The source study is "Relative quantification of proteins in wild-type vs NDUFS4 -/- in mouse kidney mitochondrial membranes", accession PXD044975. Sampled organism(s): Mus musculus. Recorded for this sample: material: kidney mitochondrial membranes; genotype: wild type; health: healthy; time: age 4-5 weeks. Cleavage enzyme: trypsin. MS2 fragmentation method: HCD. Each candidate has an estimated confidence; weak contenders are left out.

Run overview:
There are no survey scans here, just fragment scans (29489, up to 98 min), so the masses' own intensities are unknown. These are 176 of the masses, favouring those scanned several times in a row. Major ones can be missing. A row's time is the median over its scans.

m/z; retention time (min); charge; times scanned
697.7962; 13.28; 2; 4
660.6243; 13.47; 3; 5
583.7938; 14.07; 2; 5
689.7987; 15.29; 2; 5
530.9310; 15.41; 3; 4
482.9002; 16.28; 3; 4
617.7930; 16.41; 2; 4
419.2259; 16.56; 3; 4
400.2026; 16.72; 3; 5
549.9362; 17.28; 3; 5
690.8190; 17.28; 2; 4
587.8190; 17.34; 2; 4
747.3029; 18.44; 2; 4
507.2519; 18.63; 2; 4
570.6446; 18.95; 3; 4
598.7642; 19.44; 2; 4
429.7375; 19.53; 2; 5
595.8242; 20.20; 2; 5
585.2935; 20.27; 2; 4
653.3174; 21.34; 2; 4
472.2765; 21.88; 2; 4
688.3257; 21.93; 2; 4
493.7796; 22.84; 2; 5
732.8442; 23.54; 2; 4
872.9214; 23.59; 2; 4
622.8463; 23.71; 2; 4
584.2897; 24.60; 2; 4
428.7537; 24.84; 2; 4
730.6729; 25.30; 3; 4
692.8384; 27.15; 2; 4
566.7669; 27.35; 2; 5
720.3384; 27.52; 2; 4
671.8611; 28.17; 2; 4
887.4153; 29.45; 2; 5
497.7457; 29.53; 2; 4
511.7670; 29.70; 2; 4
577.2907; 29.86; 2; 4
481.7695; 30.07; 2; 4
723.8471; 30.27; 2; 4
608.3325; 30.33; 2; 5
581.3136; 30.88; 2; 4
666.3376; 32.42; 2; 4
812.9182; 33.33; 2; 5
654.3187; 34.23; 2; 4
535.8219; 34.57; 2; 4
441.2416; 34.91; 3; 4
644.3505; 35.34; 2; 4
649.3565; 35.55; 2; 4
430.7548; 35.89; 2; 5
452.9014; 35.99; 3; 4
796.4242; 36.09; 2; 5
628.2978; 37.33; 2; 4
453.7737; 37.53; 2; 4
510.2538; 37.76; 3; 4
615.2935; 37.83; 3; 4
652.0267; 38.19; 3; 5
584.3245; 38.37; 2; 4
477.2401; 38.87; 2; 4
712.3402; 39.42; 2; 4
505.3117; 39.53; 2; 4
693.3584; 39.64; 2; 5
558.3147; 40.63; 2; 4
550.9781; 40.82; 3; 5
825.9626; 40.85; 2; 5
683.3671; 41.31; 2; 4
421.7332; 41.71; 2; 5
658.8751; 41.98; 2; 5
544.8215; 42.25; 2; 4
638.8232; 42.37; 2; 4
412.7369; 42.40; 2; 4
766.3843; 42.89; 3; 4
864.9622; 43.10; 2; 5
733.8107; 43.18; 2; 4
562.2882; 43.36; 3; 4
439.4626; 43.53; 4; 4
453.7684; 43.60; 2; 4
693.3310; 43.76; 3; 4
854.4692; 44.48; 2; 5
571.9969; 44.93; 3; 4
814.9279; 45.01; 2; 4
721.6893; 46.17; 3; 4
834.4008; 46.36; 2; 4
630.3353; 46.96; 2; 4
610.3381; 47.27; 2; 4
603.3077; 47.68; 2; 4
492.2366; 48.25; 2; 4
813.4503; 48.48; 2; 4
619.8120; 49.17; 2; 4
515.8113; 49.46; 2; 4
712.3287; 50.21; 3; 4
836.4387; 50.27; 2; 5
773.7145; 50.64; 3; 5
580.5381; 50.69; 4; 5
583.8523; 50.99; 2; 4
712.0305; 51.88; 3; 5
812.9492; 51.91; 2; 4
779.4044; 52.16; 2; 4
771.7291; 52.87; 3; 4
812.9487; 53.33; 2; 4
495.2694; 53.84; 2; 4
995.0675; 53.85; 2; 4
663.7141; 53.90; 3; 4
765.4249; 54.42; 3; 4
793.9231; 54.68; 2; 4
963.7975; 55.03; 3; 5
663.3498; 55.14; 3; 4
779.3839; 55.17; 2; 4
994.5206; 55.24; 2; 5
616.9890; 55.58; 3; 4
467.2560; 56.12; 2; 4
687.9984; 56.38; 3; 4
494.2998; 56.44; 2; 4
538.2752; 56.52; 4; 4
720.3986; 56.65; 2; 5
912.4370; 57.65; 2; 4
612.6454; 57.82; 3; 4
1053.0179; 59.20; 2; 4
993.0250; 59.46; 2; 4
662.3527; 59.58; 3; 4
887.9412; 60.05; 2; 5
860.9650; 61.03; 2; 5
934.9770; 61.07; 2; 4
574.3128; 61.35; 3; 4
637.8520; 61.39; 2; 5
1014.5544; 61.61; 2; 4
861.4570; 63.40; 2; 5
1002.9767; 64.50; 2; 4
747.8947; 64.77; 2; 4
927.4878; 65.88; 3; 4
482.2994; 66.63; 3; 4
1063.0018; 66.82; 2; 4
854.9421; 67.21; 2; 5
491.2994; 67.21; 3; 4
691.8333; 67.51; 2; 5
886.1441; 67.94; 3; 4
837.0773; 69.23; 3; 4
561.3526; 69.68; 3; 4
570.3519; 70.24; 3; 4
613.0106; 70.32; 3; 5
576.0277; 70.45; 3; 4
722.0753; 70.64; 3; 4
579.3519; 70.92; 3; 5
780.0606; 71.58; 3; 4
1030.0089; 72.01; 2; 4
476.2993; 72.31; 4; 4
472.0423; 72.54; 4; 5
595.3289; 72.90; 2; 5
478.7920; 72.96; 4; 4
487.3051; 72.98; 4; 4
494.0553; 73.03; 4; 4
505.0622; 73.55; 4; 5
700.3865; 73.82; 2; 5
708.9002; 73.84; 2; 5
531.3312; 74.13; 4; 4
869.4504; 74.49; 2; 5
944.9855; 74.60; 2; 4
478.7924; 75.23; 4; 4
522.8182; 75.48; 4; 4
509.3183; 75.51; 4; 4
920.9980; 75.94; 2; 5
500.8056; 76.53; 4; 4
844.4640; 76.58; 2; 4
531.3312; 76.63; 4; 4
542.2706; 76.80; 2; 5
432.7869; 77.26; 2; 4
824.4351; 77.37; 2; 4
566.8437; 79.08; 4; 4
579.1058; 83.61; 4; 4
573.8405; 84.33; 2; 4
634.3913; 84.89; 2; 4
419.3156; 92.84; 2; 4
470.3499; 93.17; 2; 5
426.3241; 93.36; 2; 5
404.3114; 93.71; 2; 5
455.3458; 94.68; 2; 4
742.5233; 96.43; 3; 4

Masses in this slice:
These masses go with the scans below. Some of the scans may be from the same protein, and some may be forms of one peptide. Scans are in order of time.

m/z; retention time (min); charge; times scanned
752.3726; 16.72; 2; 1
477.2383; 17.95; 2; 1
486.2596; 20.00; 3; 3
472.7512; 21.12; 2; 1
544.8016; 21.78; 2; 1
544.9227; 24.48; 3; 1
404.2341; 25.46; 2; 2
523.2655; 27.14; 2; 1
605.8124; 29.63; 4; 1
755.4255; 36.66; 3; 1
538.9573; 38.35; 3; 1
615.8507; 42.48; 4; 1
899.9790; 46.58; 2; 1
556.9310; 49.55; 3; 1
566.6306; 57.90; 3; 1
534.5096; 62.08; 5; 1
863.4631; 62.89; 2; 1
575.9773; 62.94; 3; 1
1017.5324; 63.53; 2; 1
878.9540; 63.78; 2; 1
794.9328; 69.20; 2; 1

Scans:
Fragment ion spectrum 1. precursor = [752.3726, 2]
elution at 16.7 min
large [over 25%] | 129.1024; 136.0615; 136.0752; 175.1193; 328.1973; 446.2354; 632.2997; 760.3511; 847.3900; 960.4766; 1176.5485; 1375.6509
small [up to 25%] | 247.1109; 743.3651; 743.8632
Peptide candidates:
1. KAQSELSGAADEAAR, probability 0.99
Protein: ATP synthase F(1) complex subunit delta, mitochondrial (Atp5f1d, Q9D3D9)
Labelled peaks:
m/z 175.12: y1
m/z 328.20: b3
m/z 446.24: y4
m/z 632.30: y6
m/z 743.37: precursor-H2O²⁺
m/z 743.86: precursor-NH3²⁺
m/z 760.35: y8
m/z 847.39: y9
m/z 960.48: y10
m/z 1176.55: y12
m/z 1375.65: y14

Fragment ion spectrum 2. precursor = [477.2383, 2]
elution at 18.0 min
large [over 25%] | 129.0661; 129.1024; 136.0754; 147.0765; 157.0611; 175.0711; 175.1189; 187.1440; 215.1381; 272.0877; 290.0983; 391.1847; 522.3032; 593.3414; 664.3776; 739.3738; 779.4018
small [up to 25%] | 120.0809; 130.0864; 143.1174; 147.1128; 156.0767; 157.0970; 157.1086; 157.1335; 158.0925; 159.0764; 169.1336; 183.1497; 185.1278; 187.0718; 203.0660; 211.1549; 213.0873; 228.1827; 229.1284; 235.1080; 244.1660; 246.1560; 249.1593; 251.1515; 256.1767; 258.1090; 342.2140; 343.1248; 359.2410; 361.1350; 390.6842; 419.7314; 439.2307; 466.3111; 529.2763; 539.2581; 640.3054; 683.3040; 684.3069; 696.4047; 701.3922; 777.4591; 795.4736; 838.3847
Peptide candidates:
1. SSDAAYLAR, probability 0.99
Protein: 3-ketoacyl-CoA thiolase, mitochondrial (Acaa2, Q8BWT1)
Labelled peaks:
m/z 136.08: imm. Y
m/z 147.08: a2
m/z 157.06: b2-H2O
m/z 157.11: y1-H2O
m/z 157.13: internal LA-CO
m/z 158.09: y1-NH3
m/z 159.08: internal DA-CO
m/z 175.07: b2
m/z 175.12: y1
m/z 185.13: internal LA
m/z 187.07: internal DA
m/z 203.07: internal SD
m/z 229.13: y2-NH3
m/z 235.11: internal AY
m/z 246.16: y2
m/z 258.11: internal DAA
m/z 272.09: b3-H2O
m/z 290.10: b3
m/z 342.21: y3-NH3
m/z 343.12: b4-H2O
m/z 359.24: y3
m/z 361.14: b4
m/z 522.30: y4
m/z 593.34: y5
m/z 664.38: y6
m/z 779.40: y7

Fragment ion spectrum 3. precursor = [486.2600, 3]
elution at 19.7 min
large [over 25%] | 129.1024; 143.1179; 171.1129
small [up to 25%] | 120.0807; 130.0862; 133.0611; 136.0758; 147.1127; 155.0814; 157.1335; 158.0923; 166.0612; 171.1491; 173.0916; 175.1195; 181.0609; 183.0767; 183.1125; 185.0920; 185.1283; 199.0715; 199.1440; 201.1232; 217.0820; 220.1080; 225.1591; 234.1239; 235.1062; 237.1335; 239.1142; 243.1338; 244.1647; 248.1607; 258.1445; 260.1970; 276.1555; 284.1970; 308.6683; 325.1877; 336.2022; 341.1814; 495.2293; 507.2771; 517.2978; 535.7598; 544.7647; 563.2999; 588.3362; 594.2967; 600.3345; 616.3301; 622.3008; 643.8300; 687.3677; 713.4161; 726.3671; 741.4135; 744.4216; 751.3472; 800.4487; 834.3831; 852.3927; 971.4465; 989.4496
Peptide candidates:
1. GLVVVHTEDGTTTK, probability 0.99
Protein: ATP synthase F(1) complex subunit delta, mitochondrial (Atp5f1d, Q9D3D9)
Labelled peaks:
m/z 129.10: y1-H2O
m/z 130.09: y1-NH3
m/z 143.12: a2
m/z 147.11: y1
m/z 171.11: b2
m/z 171.15: internal VV-CO
m/z 199.14: internal VV
m/z 237.13: internal VH
m/z 239.11: internal HT
m/z 248.16: y2
m/z 336.20: internal VVH
m/z 495.23: y9²⁺
m/z 507.28: y5
m/z 535.76: y10-H2O²⁺
m/z 544.76: y10²⁺
m/z 594.30: y11²⁺
m/z 622.30: y6
m/z 643.83: y12²⁺
m/z 751.35: y7
m/z 834.38: y8-H2O
m/z 852.39: y8
m/z 971.45: y9-H2O
m/z 989.45: y9

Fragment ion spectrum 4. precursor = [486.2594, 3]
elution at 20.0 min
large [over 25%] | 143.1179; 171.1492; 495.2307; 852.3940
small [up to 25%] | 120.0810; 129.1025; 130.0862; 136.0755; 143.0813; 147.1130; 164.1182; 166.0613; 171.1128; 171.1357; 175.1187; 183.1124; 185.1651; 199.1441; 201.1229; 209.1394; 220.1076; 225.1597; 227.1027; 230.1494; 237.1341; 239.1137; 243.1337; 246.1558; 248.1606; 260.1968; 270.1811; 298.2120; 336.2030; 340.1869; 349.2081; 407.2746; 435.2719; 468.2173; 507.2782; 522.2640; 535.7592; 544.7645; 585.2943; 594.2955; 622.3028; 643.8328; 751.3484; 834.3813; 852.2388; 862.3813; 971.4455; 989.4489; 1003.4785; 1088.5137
Same precursor as scan 3 and at about the same time. The peaks in common include that scan's y6, y7, y8, y9, y9²⁺, y10²⁺, y11²⁺ and y12²⁺.
Peptide candidates:
1. GLVVVHTEDGTTTK, probability 0.99
Protein: ATP synthase F(1) complex subunit delta, mitochondrial (Atp5f1d, Q9D3D9)
Labelled peaks:
m/z 129.10: y1-H2O
m/z 130.09: y1-NH3
m/z 143.12: a2
m/z 147.11: y1
m/z 171.11: b2
m/z 171.15: internal VV-CO
m/z 199.14: internal VV
m/z 209.14: internal VH-CO
m/z 230.15: y2-H2O
m/z 237.13: internal VH
m/z 239.11: internal HT
m/z 248.16: y2
m/z 270.18: b3
m/z 298.21: internal VVV
m/z 336.20: internal VVH
m/z 349.21: y3
m/z 435.27: internal VVVH
m/z 495.23: y9²⁺
m/z 507.28: y5
m/z 535.76: y10-H2O²⁺
m/z 544.76: y10²⁺
m/z 585.29: y11-H2O²⁺
m/z 594.30: y11²⁺
m/z 622.30: y6
m/z 643.83: y12²⁺
m/z 751.35: y7
m/z 834.38: y8-H2O
m/z 852.39: y8
m/z 971.45: y9-H2O
m/z 989.45: y9
m/z 1088.51: y10

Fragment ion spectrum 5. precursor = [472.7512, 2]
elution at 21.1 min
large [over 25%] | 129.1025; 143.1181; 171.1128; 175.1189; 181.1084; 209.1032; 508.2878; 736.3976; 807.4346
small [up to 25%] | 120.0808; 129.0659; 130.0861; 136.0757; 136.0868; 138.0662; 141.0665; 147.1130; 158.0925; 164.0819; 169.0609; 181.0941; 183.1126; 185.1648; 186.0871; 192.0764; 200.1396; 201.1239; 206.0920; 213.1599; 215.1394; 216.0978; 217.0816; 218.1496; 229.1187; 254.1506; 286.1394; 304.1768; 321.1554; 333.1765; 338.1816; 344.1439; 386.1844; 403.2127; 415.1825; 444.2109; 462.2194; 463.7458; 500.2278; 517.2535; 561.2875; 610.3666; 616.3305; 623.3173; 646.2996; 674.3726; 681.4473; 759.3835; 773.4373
Peptide candidates:
1. HALDGLYR, probability 0.99
Protein: Mitochondrial dicarboxylate carrier (Slc25a10, Q9QZD8)
Labelled peaks:
m/z 136.08: imm. Y
m/z 143.12: internal GL-CO
m/z 158.09: y1-NH3
m/z 171.11: internal GL
m/z 175.12: y1
m/z 181.11: a2
m/z 201.12: internal LD-CO
m/z 209.10: b2
m/z 229.12: internal LD
m/z 286.14: internal LDG
m/z 304.18: b3-H2O
m/z 321.16: y2-NH3
m/z 338.18: y2
m/z 463.75: precursor-H2O²⁺
m/z 508.29: y4
m/z 623.32: y5
m/z 736.40: y6
m/z 807.43: y7

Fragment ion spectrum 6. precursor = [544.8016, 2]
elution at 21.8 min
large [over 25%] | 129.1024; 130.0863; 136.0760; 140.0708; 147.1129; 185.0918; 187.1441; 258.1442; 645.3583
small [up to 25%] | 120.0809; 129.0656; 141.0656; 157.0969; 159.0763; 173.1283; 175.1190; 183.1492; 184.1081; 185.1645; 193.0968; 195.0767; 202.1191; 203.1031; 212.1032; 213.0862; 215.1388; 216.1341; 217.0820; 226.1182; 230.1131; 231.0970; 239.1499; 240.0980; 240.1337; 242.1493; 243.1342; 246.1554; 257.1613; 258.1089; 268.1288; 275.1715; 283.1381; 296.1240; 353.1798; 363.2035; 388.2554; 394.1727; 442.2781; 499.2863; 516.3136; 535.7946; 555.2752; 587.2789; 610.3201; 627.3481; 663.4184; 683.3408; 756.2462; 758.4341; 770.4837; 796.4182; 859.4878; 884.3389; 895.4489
Peptide candidates:
1. QTTLEQLQK, probability 0.99
Protein: 3-ketoacyl-CoA thiolase, mitochondrial (Acaa2, Q8BWT1)
Labelled peaks:
m/z 129.10: y1-H2O
m/z 130.09: y1-NH3
m/z 147.11: y1
m/z 202.12: a2
m/z 212.10: b2-H2O
m/z 213.09: b2-NH3
m/z 230.11: b2
m/z 257.16: y2-H2O
m/z 258.14: y2-NH3
m/z 275.17: y2
m/z 388.26: y3
m/z 499.29: y4-NH3
m/z 516.31: y4
m/z 535.79: precursor-H2O²⁺
m/z 555.28: b5-H2O
m/z 627.35: y5-H2O
m/z 645.36: y5
m/z 683.34: b6-H2O
m/z 758.43: y6
m/z 796.42: b7-H2O
m/z 859.49: y7

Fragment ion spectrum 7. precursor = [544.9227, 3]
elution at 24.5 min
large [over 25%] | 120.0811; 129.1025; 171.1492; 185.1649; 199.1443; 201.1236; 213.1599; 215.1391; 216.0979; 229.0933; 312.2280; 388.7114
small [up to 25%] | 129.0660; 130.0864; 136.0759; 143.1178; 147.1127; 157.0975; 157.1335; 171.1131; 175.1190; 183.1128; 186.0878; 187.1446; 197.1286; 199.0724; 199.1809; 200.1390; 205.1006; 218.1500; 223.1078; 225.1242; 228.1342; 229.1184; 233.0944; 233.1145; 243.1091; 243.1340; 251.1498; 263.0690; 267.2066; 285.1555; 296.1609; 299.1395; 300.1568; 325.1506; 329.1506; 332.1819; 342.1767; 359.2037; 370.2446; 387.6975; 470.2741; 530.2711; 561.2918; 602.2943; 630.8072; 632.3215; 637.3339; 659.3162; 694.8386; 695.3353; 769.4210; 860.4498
Peptide candidates:
1. M[Oxidation]DSTANEVEAVKVHS, probability 0.65
Protein: Protein disulfide-isomerase (P4hb, P09103), if the peptide is right
Labelled peaks:
m/z 199.07: b2-CH4SO
m/z 243.11: y2
m/z 263.07: b2
m/z 342.18: y3
m/z 470.27: y4
m/z 769.42: y7

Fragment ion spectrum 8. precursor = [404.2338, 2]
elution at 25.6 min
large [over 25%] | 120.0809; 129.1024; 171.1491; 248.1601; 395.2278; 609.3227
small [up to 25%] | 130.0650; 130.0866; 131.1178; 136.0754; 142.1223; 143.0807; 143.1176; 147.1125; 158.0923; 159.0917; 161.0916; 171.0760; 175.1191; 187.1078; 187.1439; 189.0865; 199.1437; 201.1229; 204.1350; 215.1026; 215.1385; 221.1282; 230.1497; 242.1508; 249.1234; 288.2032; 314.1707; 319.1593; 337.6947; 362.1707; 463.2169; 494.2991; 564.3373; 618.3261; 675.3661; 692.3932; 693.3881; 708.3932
Peptide candidates:
1. VVDVFTK, probability 0.99
Protein: N-acetyltransferase 8F1 (Nat8f1, Q9JIZ0)
Labelled peaks:
m/z 120.08: imm. F
m/z 129.10: y1-H2O
m/z 130.09: y1-NH3
m/z 147.11: y1
m/z 171.15: a2
m/z 187.11: internal VD-CO
m/z 199.14: b2
m/z 215.10: internal VD
m/z 221.13: internal FT-CO
m/z 230.15: y2-H2O
m/z 248.16: y2
m/z 249.12: internal FT
m/z 314.17: b3
m/z 362.17: internal DVF
m/z 395.23: y3
m/z 463.22: internal DVFT
m/z 494.30: y4
m/z 609.32: y5
m/z 708.39: y6

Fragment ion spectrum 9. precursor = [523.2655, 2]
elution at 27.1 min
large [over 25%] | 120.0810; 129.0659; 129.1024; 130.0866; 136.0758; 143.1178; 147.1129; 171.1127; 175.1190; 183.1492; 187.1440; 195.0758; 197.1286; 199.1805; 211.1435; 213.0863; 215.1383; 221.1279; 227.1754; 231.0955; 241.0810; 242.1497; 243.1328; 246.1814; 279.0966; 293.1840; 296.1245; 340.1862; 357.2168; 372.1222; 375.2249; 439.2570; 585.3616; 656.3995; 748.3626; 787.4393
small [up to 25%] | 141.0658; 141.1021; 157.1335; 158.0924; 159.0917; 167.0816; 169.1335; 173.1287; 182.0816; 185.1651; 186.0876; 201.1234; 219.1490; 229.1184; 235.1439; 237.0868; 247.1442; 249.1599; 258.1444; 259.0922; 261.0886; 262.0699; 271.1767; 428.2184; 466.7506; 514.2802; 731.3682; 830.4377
Peptide candidates:
1. EEMAPIEVK, probability 0.99
Protein: 3-ketoacyl-CoA thiolase, mitochondrial (Acaa2, Q8BWT1)
Labelled peaks:
m/z 129.10: y1-H2O
m/z 130.09: y1-NH3
m/z 147.11: y1
m/z 231.10: a2
m/z 241.08: b2-H2O
m/z 246.18: y2
m/z 259.09: b2
m/z 293.18: y5²⁺
m/z 340.19: internal PIE
m/z 357.22: y3-H2O
m/z 372.12: b3-H2O
m/z 375.22: y3
m/z 439.26: internal PIEV
m/z 585.36: y5
m/z 656.40: y6
m/z 787.44: y7

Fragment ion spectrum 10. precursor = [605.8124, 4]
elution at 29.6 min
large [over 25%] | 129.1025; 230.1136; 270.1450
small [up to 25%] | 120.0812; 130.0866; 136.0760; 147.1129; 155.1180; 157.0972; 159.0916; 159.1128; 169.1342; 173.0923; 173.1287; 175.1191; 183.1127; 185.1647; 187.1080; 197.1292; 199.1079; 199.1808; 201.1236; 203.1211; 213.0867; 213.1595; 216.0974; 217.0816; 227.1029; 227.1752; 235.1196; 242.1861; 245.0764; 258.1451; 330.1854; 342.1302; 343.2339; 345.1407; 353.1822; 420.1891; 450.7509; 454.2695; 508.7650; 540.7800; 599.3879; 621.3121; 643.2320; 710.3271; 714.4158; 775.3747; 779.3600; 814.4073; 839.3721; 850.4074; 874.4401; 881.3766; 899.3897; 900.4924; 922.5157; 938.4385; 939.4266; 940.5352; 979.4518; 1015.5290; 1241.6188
Peptide candidates:
1. IKPHLM[Oxidation]SQEVPEDWDKQPVK, probability 0.99
Protein: Protein disulfide-isomerase (P4hb, P09103)
Labelled peaks:
m/z 129.10: y1-H2O
m/z 130.09: y1-NH3
m/z 147.11: y1
m/z 159.09: imm. W
m/z 242.19: b2
m/z 342.13: internal PED
m/z 343.23: y3
m/z 345.14: internal SQE
m/z 450.75: y7²⁺
m/z 454.27: y4-NH3
m/z 540.78: b9²⁺
m/z 599.39: y5
m/z 621.31: y10²⁺
m/z 643.23: internal PEDWD
m/z 710.33: internal PHLM[Oxidation]SQ
m/z 714.42: y6
m/z 900.49: y7
m/z 1015.53: y8
m/z 1241.62: y10

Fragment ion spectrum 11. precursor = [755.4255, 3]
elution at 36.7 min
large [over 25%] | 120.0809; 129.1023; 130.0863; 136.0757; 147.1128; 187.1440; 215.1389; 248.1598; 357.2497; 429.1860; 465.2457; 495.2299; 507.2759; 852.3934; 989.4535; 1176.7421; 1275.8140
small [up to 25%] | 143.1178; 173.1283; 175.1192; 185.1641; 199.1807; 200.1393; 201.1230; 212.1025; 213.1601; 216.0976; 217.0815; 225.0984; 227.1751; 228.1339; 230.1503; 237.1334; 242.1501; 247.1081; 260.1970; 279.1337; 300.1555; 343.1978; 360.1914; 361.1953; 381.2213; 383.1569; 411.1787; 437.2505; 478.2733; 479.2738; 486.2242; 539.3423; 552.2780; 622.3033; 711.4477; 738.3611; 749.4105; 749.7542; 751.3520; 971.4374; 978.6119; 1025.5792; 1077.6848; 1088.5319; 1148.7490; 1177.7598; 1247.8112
Against scan 3, this peptide measures about 807.50 Da heavier. Shared peaks include that scan's y1, y2, y5, y6, y7, y8, y9 and y9²⁺. Shifted by that mass: scan 3's b2 to 978.61 (b9 here).
Peptide candidates:
1. TLQVLRPGLVVVHTEDGTTTK, probability 0.99
Protein: ATP synthase F(1) complex subunit delta, mitochondrial (Atp5f1d, Q9D3D9)
Labelled peaks:
m/z 129.10: y1-H2O
m/z 130.09: y1-NH3
m/z 147.11: y1
m/z 185.16: internal VL-CO
m/z 187.14: a2
m/z 200.14: internal QV-CO
m/z 213.16: internal VL
m/z 215.14: b2
m/z 228.13: internal QV
m/z 230.15: y2-H2O
m/z 237.13: internal VH
m/z 242.15: internal LQ
m/z 248.16: y2
m/z 343.20: b3
m/z 437.25: internal VVHT
m/z 486.22: y9-H2O²⁺
m/z 495.23: y9²⁺
m/z 507.28: y5
m/z 539.34: b10²⁺
m/z 622.30: y6
m/z 711.45: b6
m/z 749.75: precursor-NH3³⁺
m/z 751.35: y7
m/z 852.39: y8
m/z 971.44: y9-H2O
m/z 978.61: b9
m/z 989.45: y9
m/z 1025.58: y19²⁺
m/z 1077.68: b10
m/z 1088.53: y10
m/z 1148.75: a11
m/z 1176.74: b11
m/z 1247.81: a12
m/z 1275.81: b12

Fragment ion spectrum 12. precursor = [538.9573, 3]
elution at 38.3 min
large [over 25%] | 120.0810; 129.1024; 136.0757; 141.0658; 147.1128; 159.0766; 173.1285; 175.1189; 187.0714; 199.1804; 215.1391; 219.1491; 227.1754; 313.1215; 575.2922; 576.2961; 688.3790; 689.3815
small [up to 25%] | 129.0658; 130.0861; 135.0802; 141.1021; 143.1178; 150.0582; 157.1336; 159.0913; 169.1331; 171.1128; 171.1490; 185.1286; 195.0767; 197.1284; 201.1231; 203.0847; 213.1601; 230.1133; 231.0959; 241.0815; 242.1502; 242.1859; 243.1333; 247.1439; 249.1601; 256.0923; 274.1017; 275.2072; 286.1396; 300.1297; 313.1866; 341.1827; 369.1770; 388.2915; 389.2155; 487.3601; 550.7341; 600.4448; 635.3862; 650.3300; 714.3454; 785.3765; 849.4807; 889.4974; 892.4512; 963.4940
Peptide candidates:
1. DALEEEDNVLVLKK, probability 0.90
Protein: Protein disulfide-isomerase (P4hb, P09103)
Labelled peaks:
m/z 129.10: y1-H2O
m/z 130.09: y1-NH3
m/z 147.11: y1
m/z 159.08: a2
m/z 187.07: b2
m/z 275.21: y2
m/z 388.29: y3
m/z 487.36: y4
m/z 600.44: y5

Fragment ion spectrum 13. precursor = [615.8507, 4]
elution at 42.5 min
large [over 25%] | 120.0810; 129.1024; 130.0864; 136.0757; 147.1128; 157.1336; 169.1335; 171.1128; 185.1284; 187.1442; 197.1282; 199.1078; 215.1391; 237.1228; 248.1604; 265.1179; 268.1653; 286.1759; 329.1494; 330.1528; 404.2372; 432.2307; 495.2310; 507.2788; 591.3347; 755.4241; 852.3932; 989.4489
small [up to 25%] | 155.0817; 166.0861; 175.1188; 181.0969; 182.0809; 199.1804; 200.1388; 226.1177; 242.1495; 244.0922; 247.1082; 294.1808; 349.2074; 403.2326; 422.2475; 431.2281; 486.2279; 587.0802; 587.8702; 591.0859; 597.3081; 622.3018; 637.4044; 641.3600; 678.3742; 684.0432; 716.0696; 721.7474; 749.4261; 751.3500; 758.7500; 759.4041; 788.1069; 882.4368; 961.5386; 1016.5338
Relative to scan 11, this peptide measures about 196.12 Da heavier. Recurring here: scan 11's y1, y2, y5, y6, y7, y8, y9 and y9²⁺. Shifted by that mass, divided by the ion's charge: that scan's b10²⁺ to 637.40 (b12²⁺ here).
Peptide candidates:
1. VPTLQVLRPGLVVVHTEDGTTTK, probability 0.99
Protein: ATP synthase F(1) complex subunit delta, mitochondrial (Atp5f1d, Q9D3D9)
Labelled peaks:
m/z 129.10: y1-H2O
m/z 130.09: y1-NH3
m/z 147.11: y1
m/z 169.13: a2
m/z 197.13: b2
m/z 248.16: y2
m/z 268.17: internal PGL
m/z 349.21: y3
m/z 486.23: y9-H2O²⁺
m/z 495.23: y9²⁺
m/z 507.28: y5
m/z 587.87: b11²⁺
m/z 591.09: y22⁴⁺
m/z 591.33: y22⁴⁺ M+1
m/z 622.30: y6
m/z 637.40: b12²⁺
m/z 641.36: y18³⁺
m/z 684.04: y19³⁺
m/z 721.75: y20³⁺
m/z 751.35: y7
m/z 755.42: y21³⁺
m/z 852.39: y8
m/z 961.54: y18²⁺
m/z 989.45: y9

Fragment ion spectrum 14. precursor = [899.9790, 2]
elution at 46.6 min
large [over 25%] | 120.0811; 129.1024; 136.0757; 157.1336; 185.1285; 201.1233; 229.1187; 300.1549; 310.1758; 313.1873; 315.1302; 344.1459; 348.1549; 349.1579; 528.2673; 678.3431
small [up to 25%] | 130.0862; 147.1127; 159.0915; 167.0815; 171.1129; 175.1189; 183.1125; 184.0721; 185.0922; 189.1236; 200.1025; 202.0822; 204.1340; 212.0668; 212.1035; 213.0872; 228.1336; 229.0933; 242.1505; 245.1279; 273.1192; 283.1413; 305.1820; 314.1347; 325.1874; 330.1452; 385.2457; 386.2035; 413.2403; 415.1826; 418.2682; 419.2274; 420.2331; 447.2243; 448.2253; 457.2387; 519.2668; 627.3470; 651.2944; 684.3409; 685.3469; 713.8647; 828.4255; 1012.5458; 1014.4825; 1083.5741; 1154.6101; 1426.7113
Peptide candidates:
1. ALDLDPSKTNVSGGAIALG, probability 0.90
Protein: 3-ketoacyl-CoA thiolase, mitochondrial (Acaa2, Q8BWT1)
Labelled peaks:
m/z 157.13: a2
m/z 171.11: y2-H2O
m/z 184.07: internal SGG-H2O
m/z 185.13: b2
m/z 189.12: y2
m/z 202.08: internal SGG
m/z 242.15: y3-H2O
m/z 273.12: internal SGGA
m/z 300.15: b3
m/z 313.19: internal PSK
m/z 344.15: internal DLD
m/z 385.25: a4
m/z 413.24: b4
m/z 519.27: b10-H2O²⁺
m/z 528.27: b5
m/z 627.35: y8-H2O
m/z 678.34: b14²⁺
m/z 685.35: y15-NH3²⁺
m/z 713.86: b15²⁺
m/z 1154.61: b11
m/z 1426.71: b15

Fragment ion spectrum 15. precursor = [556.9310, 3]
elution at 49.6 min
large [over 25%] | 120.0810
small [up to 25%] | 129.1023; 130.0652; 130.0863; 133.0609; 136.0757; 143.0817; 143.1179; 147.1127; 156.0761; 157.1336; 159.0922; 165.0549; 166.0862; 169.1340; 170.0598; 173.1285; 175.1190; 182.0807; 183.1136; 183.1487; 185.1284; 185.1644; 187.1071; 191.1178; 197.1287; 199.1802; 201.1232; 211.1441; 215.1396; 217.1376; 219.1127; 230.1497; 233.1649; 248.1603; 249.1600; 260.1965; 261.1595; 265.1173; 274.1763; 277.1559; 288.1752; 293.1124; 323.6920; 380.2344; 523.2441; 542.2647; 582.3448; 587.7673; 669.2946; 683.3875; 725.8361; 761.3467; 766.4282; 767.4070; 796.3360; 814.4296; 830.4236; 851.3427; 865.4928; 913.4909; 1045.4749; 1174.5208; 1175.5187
Peptide candidates:
1. FAIYETMRDYMTK, probability 0.99
Protein: Mitochondrial dicarboxylate carrier (Slc25a10, Q9QZD8)
Labelled peaks:
m/z 120.08: imm. F
m/z 129.10: y1-H2O
m/z 130.09: y1-NH3
m/z 136.08: imm. Y
m/z 147.11: y1
m/z 157.13: internal AI-CO
m/z 185.13: internal AI
m/z 191.12: a2
m/z 219.11: b2
m/z 230.15: y2-H2O
m/z 248.16: y2
m/z 249.16: internal IY-CO
m/z 265.12: internal YE-CO
m/z 277.16: internal IY
m/z 293.11: internal YE
m/z 523.24: y8²⁺
m/z 542.26: y4
m/z 587.77: y9²⁺
m/z 669.29: y10²⁺
m/z 725.84: y11²⁺
m/z 1045.47: y8
m/z 1174.52: y9
m/z 1175.52: y9 M+1

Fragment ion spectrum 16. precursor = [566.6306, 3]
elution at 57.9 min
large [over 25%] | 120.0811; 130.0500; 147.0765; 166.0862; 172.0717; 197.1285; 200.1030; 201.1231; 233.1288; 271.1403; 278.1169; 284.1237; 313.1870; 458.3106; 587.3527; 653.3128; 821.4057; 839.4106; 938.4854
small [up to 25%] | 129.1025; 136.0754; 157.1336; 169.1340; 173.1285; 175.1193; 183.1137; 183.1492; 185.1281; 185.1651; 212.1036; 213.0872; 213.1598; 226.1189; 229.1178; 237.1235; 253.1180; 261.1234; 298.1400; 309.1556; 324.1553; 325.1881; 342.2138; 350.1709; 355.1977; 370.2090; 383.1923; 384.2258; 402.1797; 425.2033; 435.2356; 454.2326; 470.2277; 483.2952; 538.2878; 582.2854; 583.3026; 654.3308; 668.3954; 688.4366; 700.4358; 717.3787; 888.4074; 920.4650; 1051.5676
Peptide candidates:
1. VPPETIDSVIVGNVMQ, probability 0.90
Protein: 3-ketoacyl-CoA thiolase, mitochondrial (Acaa2, Q8BWT1)
Labelled peaks:
m/z 130.05: y1-NH3
m/z 147.08: y1
m/z 169.13: a2
m/z 197.13: b2
m/z 271.14: internal VGN
m/z 278.12: y2
m/z 324.16: internal PPE
m/z 370.21: internal VGNV
m/z 384.23: internal IVGN
m/z 402.18: internal GNVM
m/z 425.20: internal PPET
m/z 538.29: internal PPETI
m/z 653.31: internal PPETID
m/z 821.41: b8-H2O
m/z 839.41: b8
m/z 920.47: b9-H2O
m/z 938.49: b9
m/z 1051.57: b10

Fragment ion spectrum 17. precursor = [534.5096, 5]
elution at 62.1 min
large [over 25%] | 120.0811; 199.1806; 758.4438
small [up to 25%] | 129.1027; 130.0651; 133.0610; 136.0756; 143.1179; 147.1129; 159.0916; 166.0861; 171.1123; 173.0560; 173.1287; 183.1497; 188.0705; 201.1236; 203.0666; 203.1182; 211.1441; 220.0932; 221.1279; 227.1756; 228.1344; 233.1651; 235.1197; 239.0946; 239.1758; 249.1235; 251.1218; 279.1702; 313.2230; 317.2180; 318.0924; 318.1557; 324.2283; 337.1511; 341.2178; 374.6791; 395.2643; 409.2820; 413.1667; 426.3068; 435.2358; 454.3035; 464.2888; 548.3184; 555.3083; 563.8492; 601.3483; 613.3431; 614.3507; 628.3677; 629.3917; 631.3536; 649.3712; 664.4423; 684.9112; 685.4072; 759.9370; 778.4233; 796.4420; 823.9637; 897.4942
Peptide candidates:
1. LIPHTVLTFMFLEQLRKHFGIK, probability 0.99
Protein: Mitochondrial dicarboxylate carrier (Slc25a10, Q9QZD8)
Labelled peaks:
m/z 120.08: imm. F
m/z 129.10: y1-H2O
m/z 143.12: internal GI-CO
m/z 147.11: y1
m/z 171.11: internal GI
m/z 183.15: internal IP-CO
m/z 199.18: a2
m/z 201.12: y5³⁺
m/z 211.14: internal IP
m/z 221.13: internal TF-CO
m/z 227.18: b2
m/z 235.12: internal PH
m/z 249.12: internal TF
m/z 317.22: y3
m/z 324.23: b3
m/z 435.24: internal PHTV
m/z 464.29: y4
m/z 548.32: internal PHTVL
m/z 563.85: y9²⁺
m/z 601.35: y5
m/z 628.37: y10²⁺
m/z 649.37: internal PHTVLT
m/z 684.91: y11²⁺
m/z 685.41: y11²⁺ M+1
m/z 758.44: y12²⁺
m/z 823.96: y13²⁺
m/z 897.49: y14²⁺

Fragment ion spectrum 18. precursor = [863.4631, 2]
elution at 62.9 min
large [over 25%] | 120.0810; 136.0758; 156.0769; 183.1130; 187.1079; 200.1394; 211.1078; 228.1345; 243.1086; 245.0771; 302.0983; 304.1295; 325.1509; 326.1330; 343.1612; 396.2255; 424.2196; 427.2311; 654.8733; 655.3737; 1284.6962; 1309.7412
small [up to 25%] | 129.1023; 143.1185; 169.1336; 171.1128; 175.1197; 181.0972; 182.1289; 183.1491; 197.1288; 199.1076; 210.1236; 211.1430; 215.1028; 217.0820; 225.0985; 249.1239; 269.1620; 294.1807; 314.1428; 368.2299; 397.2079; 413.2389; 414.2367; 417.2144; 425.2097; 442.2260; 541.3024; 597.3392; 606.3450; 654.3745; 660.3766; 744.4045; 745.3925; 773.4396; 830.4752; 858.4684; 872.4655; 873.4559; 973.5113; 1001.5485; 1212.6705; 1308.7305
Peptide candidates:
1. QVDVPTLTGAFGILASH, probability 0.99
Protein: ATP synthase F(1) complex subunit delta, mitochondrial (Atp5f1d, Q9D3D9)
Labelled peaks:
m/z 120.08: imm. F
m/z 143.12: internal GI-CO
m/z 156.08: y1
m/z 169.13: internal VP-CO
m/z 171.11: internal GI
m/z 181.10: internal PT-H2O
m/z 187.11: internal VD-CO
m/z 197.13: internal VP
m/z 199.11: internal PT
m/z 200.14: a2
m/z 210.12: b2-H2O
m/z 211.11: b2-NH3
m/z 215.10: internal VD
m/z 225.10: y2-H2O
m/z 228.13: b2
m/z 243.11: y2
m/z 314.14: y3
m/z 325.15: b3-H2O
m/z 326.13: b3-NH3
m/z 343.16: b3
m/z 413.24: internal PTLT
m/z 414.24: a4
m/z 424.22: b4-H2O
m/z 427.23: y4
m/z 442.23: b4
m/z 541.30: internal PTLTGA
m/z 597.34: y6
m/z 744.40: y7
m/z 872.47: y9
m/z 973.51: y10
m/z 1284.70: y13

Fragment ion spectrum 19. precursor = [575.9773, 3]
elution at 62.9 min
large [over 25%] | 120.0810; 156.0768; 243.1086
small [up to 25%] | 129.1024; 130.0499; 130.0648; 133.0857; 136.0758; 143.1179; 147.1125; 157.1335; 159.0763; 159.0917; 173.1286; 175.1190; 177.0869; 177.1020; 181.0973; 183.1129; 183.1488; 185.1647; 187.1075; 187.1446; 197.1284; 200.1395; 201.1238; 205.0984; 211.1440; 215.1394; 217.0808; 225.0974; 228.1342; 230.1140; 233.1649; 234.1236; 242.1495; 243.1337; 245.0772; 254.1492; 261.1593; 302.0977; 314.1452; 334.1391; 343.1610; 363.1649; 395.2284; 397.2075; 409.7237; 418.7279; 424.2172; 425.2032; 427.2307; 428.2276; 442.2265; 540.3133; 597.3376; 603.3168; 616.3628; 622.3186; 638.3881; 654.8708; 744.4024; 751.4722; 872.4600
The same neutral mass as scan 18, in a different charge state and at about the same time. Recurring here: that scan's b4, y1, y2, y3, y4, y6, y7 and y9.
Peptide candidates:
1. QVDVPTLTGAFGILASH, probability 0.99
Protein: ATP synthase F(1) complex subunit delta, mitochondrial (Atp5f1d, Q9D3D9)
Labelled peaks:
m/z 120.08: imm. F
m/z 156.08: y1
m/z 159.08: internal TG
m/z 177.10: internal FG-CO
m/z 187.14: internal TL-CO
m/z 197.13: internal VP
m/z 200.14: a2
m/z 205.10: internal FG
m/z 215.14: internal TL
m/z 225.10: y2-H2O
m/z 228.13: b2
m/z 230.11: internal TGA
m/z 243.11: y2
m/z 314.15: y3
m/z 343.16: b3
m/z 424.22: b4-H2O
m/z 425.20: b4-NH3
m/z 427.23: y4
m/z 442.23: b4
m/z 540.31: y5
m/z 597.34: y6
m/z 622.32: b6-H2O
m/z 744.40: y7
m/z 872.46: y9

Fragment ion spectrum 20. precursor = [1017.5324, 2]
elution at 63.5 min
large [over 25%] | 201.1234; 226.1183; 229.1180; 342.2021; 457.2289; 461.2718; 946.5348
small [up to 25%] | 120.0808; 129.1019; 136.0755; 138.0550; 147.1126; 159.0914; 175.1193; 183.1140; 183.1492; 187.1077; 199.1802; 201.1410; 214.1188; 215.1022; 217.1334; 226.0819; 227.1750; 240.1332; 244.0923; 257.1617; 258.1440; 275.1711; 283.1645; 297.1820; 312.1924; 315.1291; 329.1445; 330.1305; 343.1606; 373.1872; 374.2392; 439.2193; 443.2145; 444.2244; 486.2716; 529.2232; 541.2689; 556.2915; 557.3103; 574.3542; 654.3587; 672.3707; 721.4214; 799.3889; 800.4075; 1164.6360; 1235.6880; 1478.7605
Peptide candidates:
1. DLIDVNEAFAPQFLSVQK, probability 0.99
Protein: 3-ketoacyl-CoA thiolase, mitochondrial (Acaa2, Q8BWT1)
Labelled peaks:
m/z 120.08: imm. F
m/z 129.10: y1-H2O
m/z 147.11: y1
m/z 187.11: internal SV
m/z 199.18: internal LI-CO
m/z 201.12: a2
m/z 214.12: internal VN
m/z 215.10: internal DV
m/z 226.08: internal NE-H2O
m/z 226.12: internal PQ
m/z 227.18: internal LI
m/z 229.12: b2
m/z 244.09: internal NE
m/z 257.16: y2-H2O
m/z 258.14: y2-NH3
m/z 275.17: y2
m/z 315.13: internal NEA
m/z 329.14: internal DVN
m/z 342.20: b3
m/z 343.16: internal VNE
m/z 373.19: internal PQF
m/z 374.24: y3
m/z 439.22: b4-H2O
m/z 444.22: internal FAPQ
m/z 457.23: b4
m/z 461.27: y4
m/z 486.27: internal PQFL
m/z 556.29: b5
m/z 574.35: y5
m/z 672.37: internal PQFLSV
m/z 721.42: y6
m/z 799.39: b7
m/z 946.53: y8
m/z 1164.64: y10
m/z 1235.69: y11
m/z 1478.76: y13

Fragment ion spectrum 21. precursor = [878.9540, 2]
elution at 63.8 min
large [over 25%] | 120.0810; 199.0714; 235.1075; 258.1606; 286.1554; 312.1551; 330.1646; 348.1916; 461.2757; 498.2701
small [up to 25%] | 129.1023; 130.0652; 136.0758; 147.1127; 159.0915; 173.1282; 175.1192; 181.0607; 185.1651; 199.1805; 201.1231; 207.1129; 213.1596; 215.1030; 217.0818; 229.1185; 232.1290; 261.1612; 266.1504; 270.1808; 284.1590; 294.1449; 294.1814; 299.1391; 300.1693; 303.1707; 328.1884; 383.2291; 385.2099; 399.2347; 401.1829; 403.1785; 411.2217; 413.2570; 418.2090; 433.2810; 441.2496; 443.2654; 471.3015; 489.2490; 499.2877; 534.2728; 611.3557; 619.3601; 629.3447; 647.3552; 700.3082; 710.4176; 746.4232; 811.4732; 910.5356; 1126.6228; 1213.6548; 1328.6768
Peptide candidates:
1. ESLVDSSEVTVIGFFK, probability 0.99
Protein: Protein disulfide-isomerase (P4hb, P09103)
Labelled peaks:
m/z 120.08: imm. F
m/z 129.10: y1-H2O
m/z 147.11: y1
m/z 199.07: b2-H2O
m/z 217.08: b2
m/z 270.18: internal VIG
m/z 294.18: y2
m/z 312.16: b3-H2O
m/z 328.19: internal LVD
m/z 330.16: b3
m/z 411.22: b4-H2O
m/z 441.25: y3
m/z 498.27: y4
m/z 611.36: y5
m/z 700.31: b7-H2O
m/z 710.42: y6
m/z 811.47: y7
m/z 910.54: y8
m/z 1126.62: y10
m/z 1213.65: y11
m/z 1328.68: y12

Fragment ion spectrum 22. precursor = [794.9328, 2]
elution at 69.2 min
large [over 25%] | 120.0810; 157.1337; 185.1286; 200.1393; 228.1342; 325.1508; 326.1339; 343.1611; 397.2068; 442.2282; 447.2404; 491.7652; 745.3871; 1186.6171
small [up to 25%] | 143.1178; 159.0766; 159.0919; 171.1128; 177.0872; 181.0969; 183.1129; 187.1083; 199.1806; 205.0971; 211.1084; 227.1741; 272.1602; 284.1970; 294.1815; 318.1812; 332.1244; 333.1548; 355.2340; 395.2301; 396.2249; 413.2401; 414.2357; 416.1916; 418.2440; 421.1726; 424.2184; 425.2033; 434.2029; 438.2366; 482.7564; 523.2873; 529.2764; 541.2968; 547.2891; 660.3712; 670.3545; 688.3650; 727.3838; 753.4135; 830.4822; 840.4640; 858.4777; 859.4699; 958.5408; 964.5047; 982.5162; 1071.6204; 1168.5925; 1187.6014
Against scan 19, this peptide measures about 137.06 Da lighter. Shared peaks include that scan's b2, b3 and b4. Moved by the same mass: that scan's y3 to 177.09 (y2 here).
Peptide candidates:
1. QVDVPTLTGAFGILAS, probability 0.90
Protein: ATP synthase F(1) complex subunit delta, mitochondrial (Atp5f1d, Q9D3D9)
Labelled peaks:
m/z 120.08: imm. F
m/z 143.12: internal GI-CO
m/z 157.13: internal LA-CO
m/z 159.08: y2-H2O
m/z 171.11: internal GI
m/z 177.09: y2
m/z 185.13: internal LA
m/z 199.18: internal IL-CO
m/z 200.14: a2
m/z 205.10: internal FG
m/z 211.11: b2-NH3
m/z 227.17: internal IL
m/z 228.13: b2
m/z 272.16: y3-H2O
m/z 284.20: internal GIL
m/z 318.18: internal FGI
m/z 325.15: b3-H2O
m/z 326.13: b3-NH3
m/z 333.15: internal GAFG
m/z 343.16: b3
m/z 355.23: internal GILA
m/z 413.24: internal PTLT
m/z 414.24: a4
m/z 424.22: b4-H2O
m/z 425.20: b4-NH3
m/z 442.23: b4
m/z 541.30: internal PTLTGA
m/z 660.37: y7-H2O
m/z 753.41: b7
m/z 964.50: b10-H2O
m/z 982.52: b10
m/z 1168.59: b12-H2O
m/z 1186.62: b12

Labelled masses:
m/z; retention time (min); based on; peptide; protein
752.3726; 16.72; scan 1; KAQSELSGAADEAAR; Atp5f1d
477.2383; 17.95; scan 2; SSDAAYLAR; Acaa2
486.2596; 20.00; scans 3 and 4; GLVVVHTEDGTTTK; Atp5f1d
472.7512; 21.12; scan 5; HALDGLYR; Slc25a10
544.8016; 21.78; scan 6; QTTLEQLQK; Acaa2
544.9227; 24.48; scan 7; M[Oxidation]DSTANEVEAVKVHS (uncertain); P4hb, if the peptide is right
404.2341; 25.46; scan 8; VVDVFTK; Nat8f1
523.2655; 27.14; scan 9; EEMAPIEVK; Acaa2
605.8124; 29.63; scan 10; IKPHLM[Oxidation]SQEVPEDWDKQPVK; P4hb
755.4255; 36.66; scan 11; TLQVLRPGLVVVHTEDGTTTK; Atp5f1d
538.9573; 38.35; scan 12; DALEEEDNVLVLKK; P4hb
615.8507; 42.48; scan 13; VPTLQVLRPGLVVVHTEDGTTTK; Atp5f1d
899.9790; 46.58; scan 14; ALDLDPSKTNVSGGAIALG; Acaa2
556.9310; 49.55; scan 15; FAIYETMRDYMTK; Slc25a10
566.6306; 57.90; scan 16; VPPETIDSVIVGNVMQ; Acaa2
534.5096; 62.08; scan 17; LIPHTVLTFMFLEQLRKHFGIK; Slc25a10
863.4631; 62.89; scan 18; QVDVPTLTGAFGILASH; Atp5f1d
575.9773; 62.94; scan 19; QVDVPTLTGAFGILASH; Atp5f1d
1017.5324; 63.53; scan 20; DLIDVNEAFAPQFLSVQK; Acaa2
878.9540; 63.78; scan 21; ESLVDSSEVTVIGFFK; P4hb
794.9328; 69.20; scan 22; QVDVPTLTGAFGILAS; Atp5f1d

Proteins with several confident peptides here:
- Scans 1, 3, 4, 11, 13, 18, 19 and 22: 6 peptides of ATP synthase F(1) complex subunit delta, mitochondrial (Atp5f1d, Q9D3D9). These scans cover residues 57-96 and 136-150 of its 168 residues.
- Scans 2, 6, 9, 14, 16 and 20: 6 peptides of 3-ketoacyl-CoA thiolase, mitochondrial (Acaa2, Q8BWT1). These scans cover residues 46-61, 63-71, 201-209, 226-234 and 315-351 of its 397 residues.
- Scans 5, 15 and 17: 3 peptides of Mitochondrial dicarboxylate carrier (Slc25a10, Q9QZD8). These scans cover residues 78-90, 142-149 and 262-283 of its 287 residues.
- Scans 10, 12 and 21: 3 peptides of Protein disulfide-isomerase (P4hb, P09103). These scans cover residues 20-33, 149-164 and 353-372 of its 509 residues. Scan 7 may belong here too.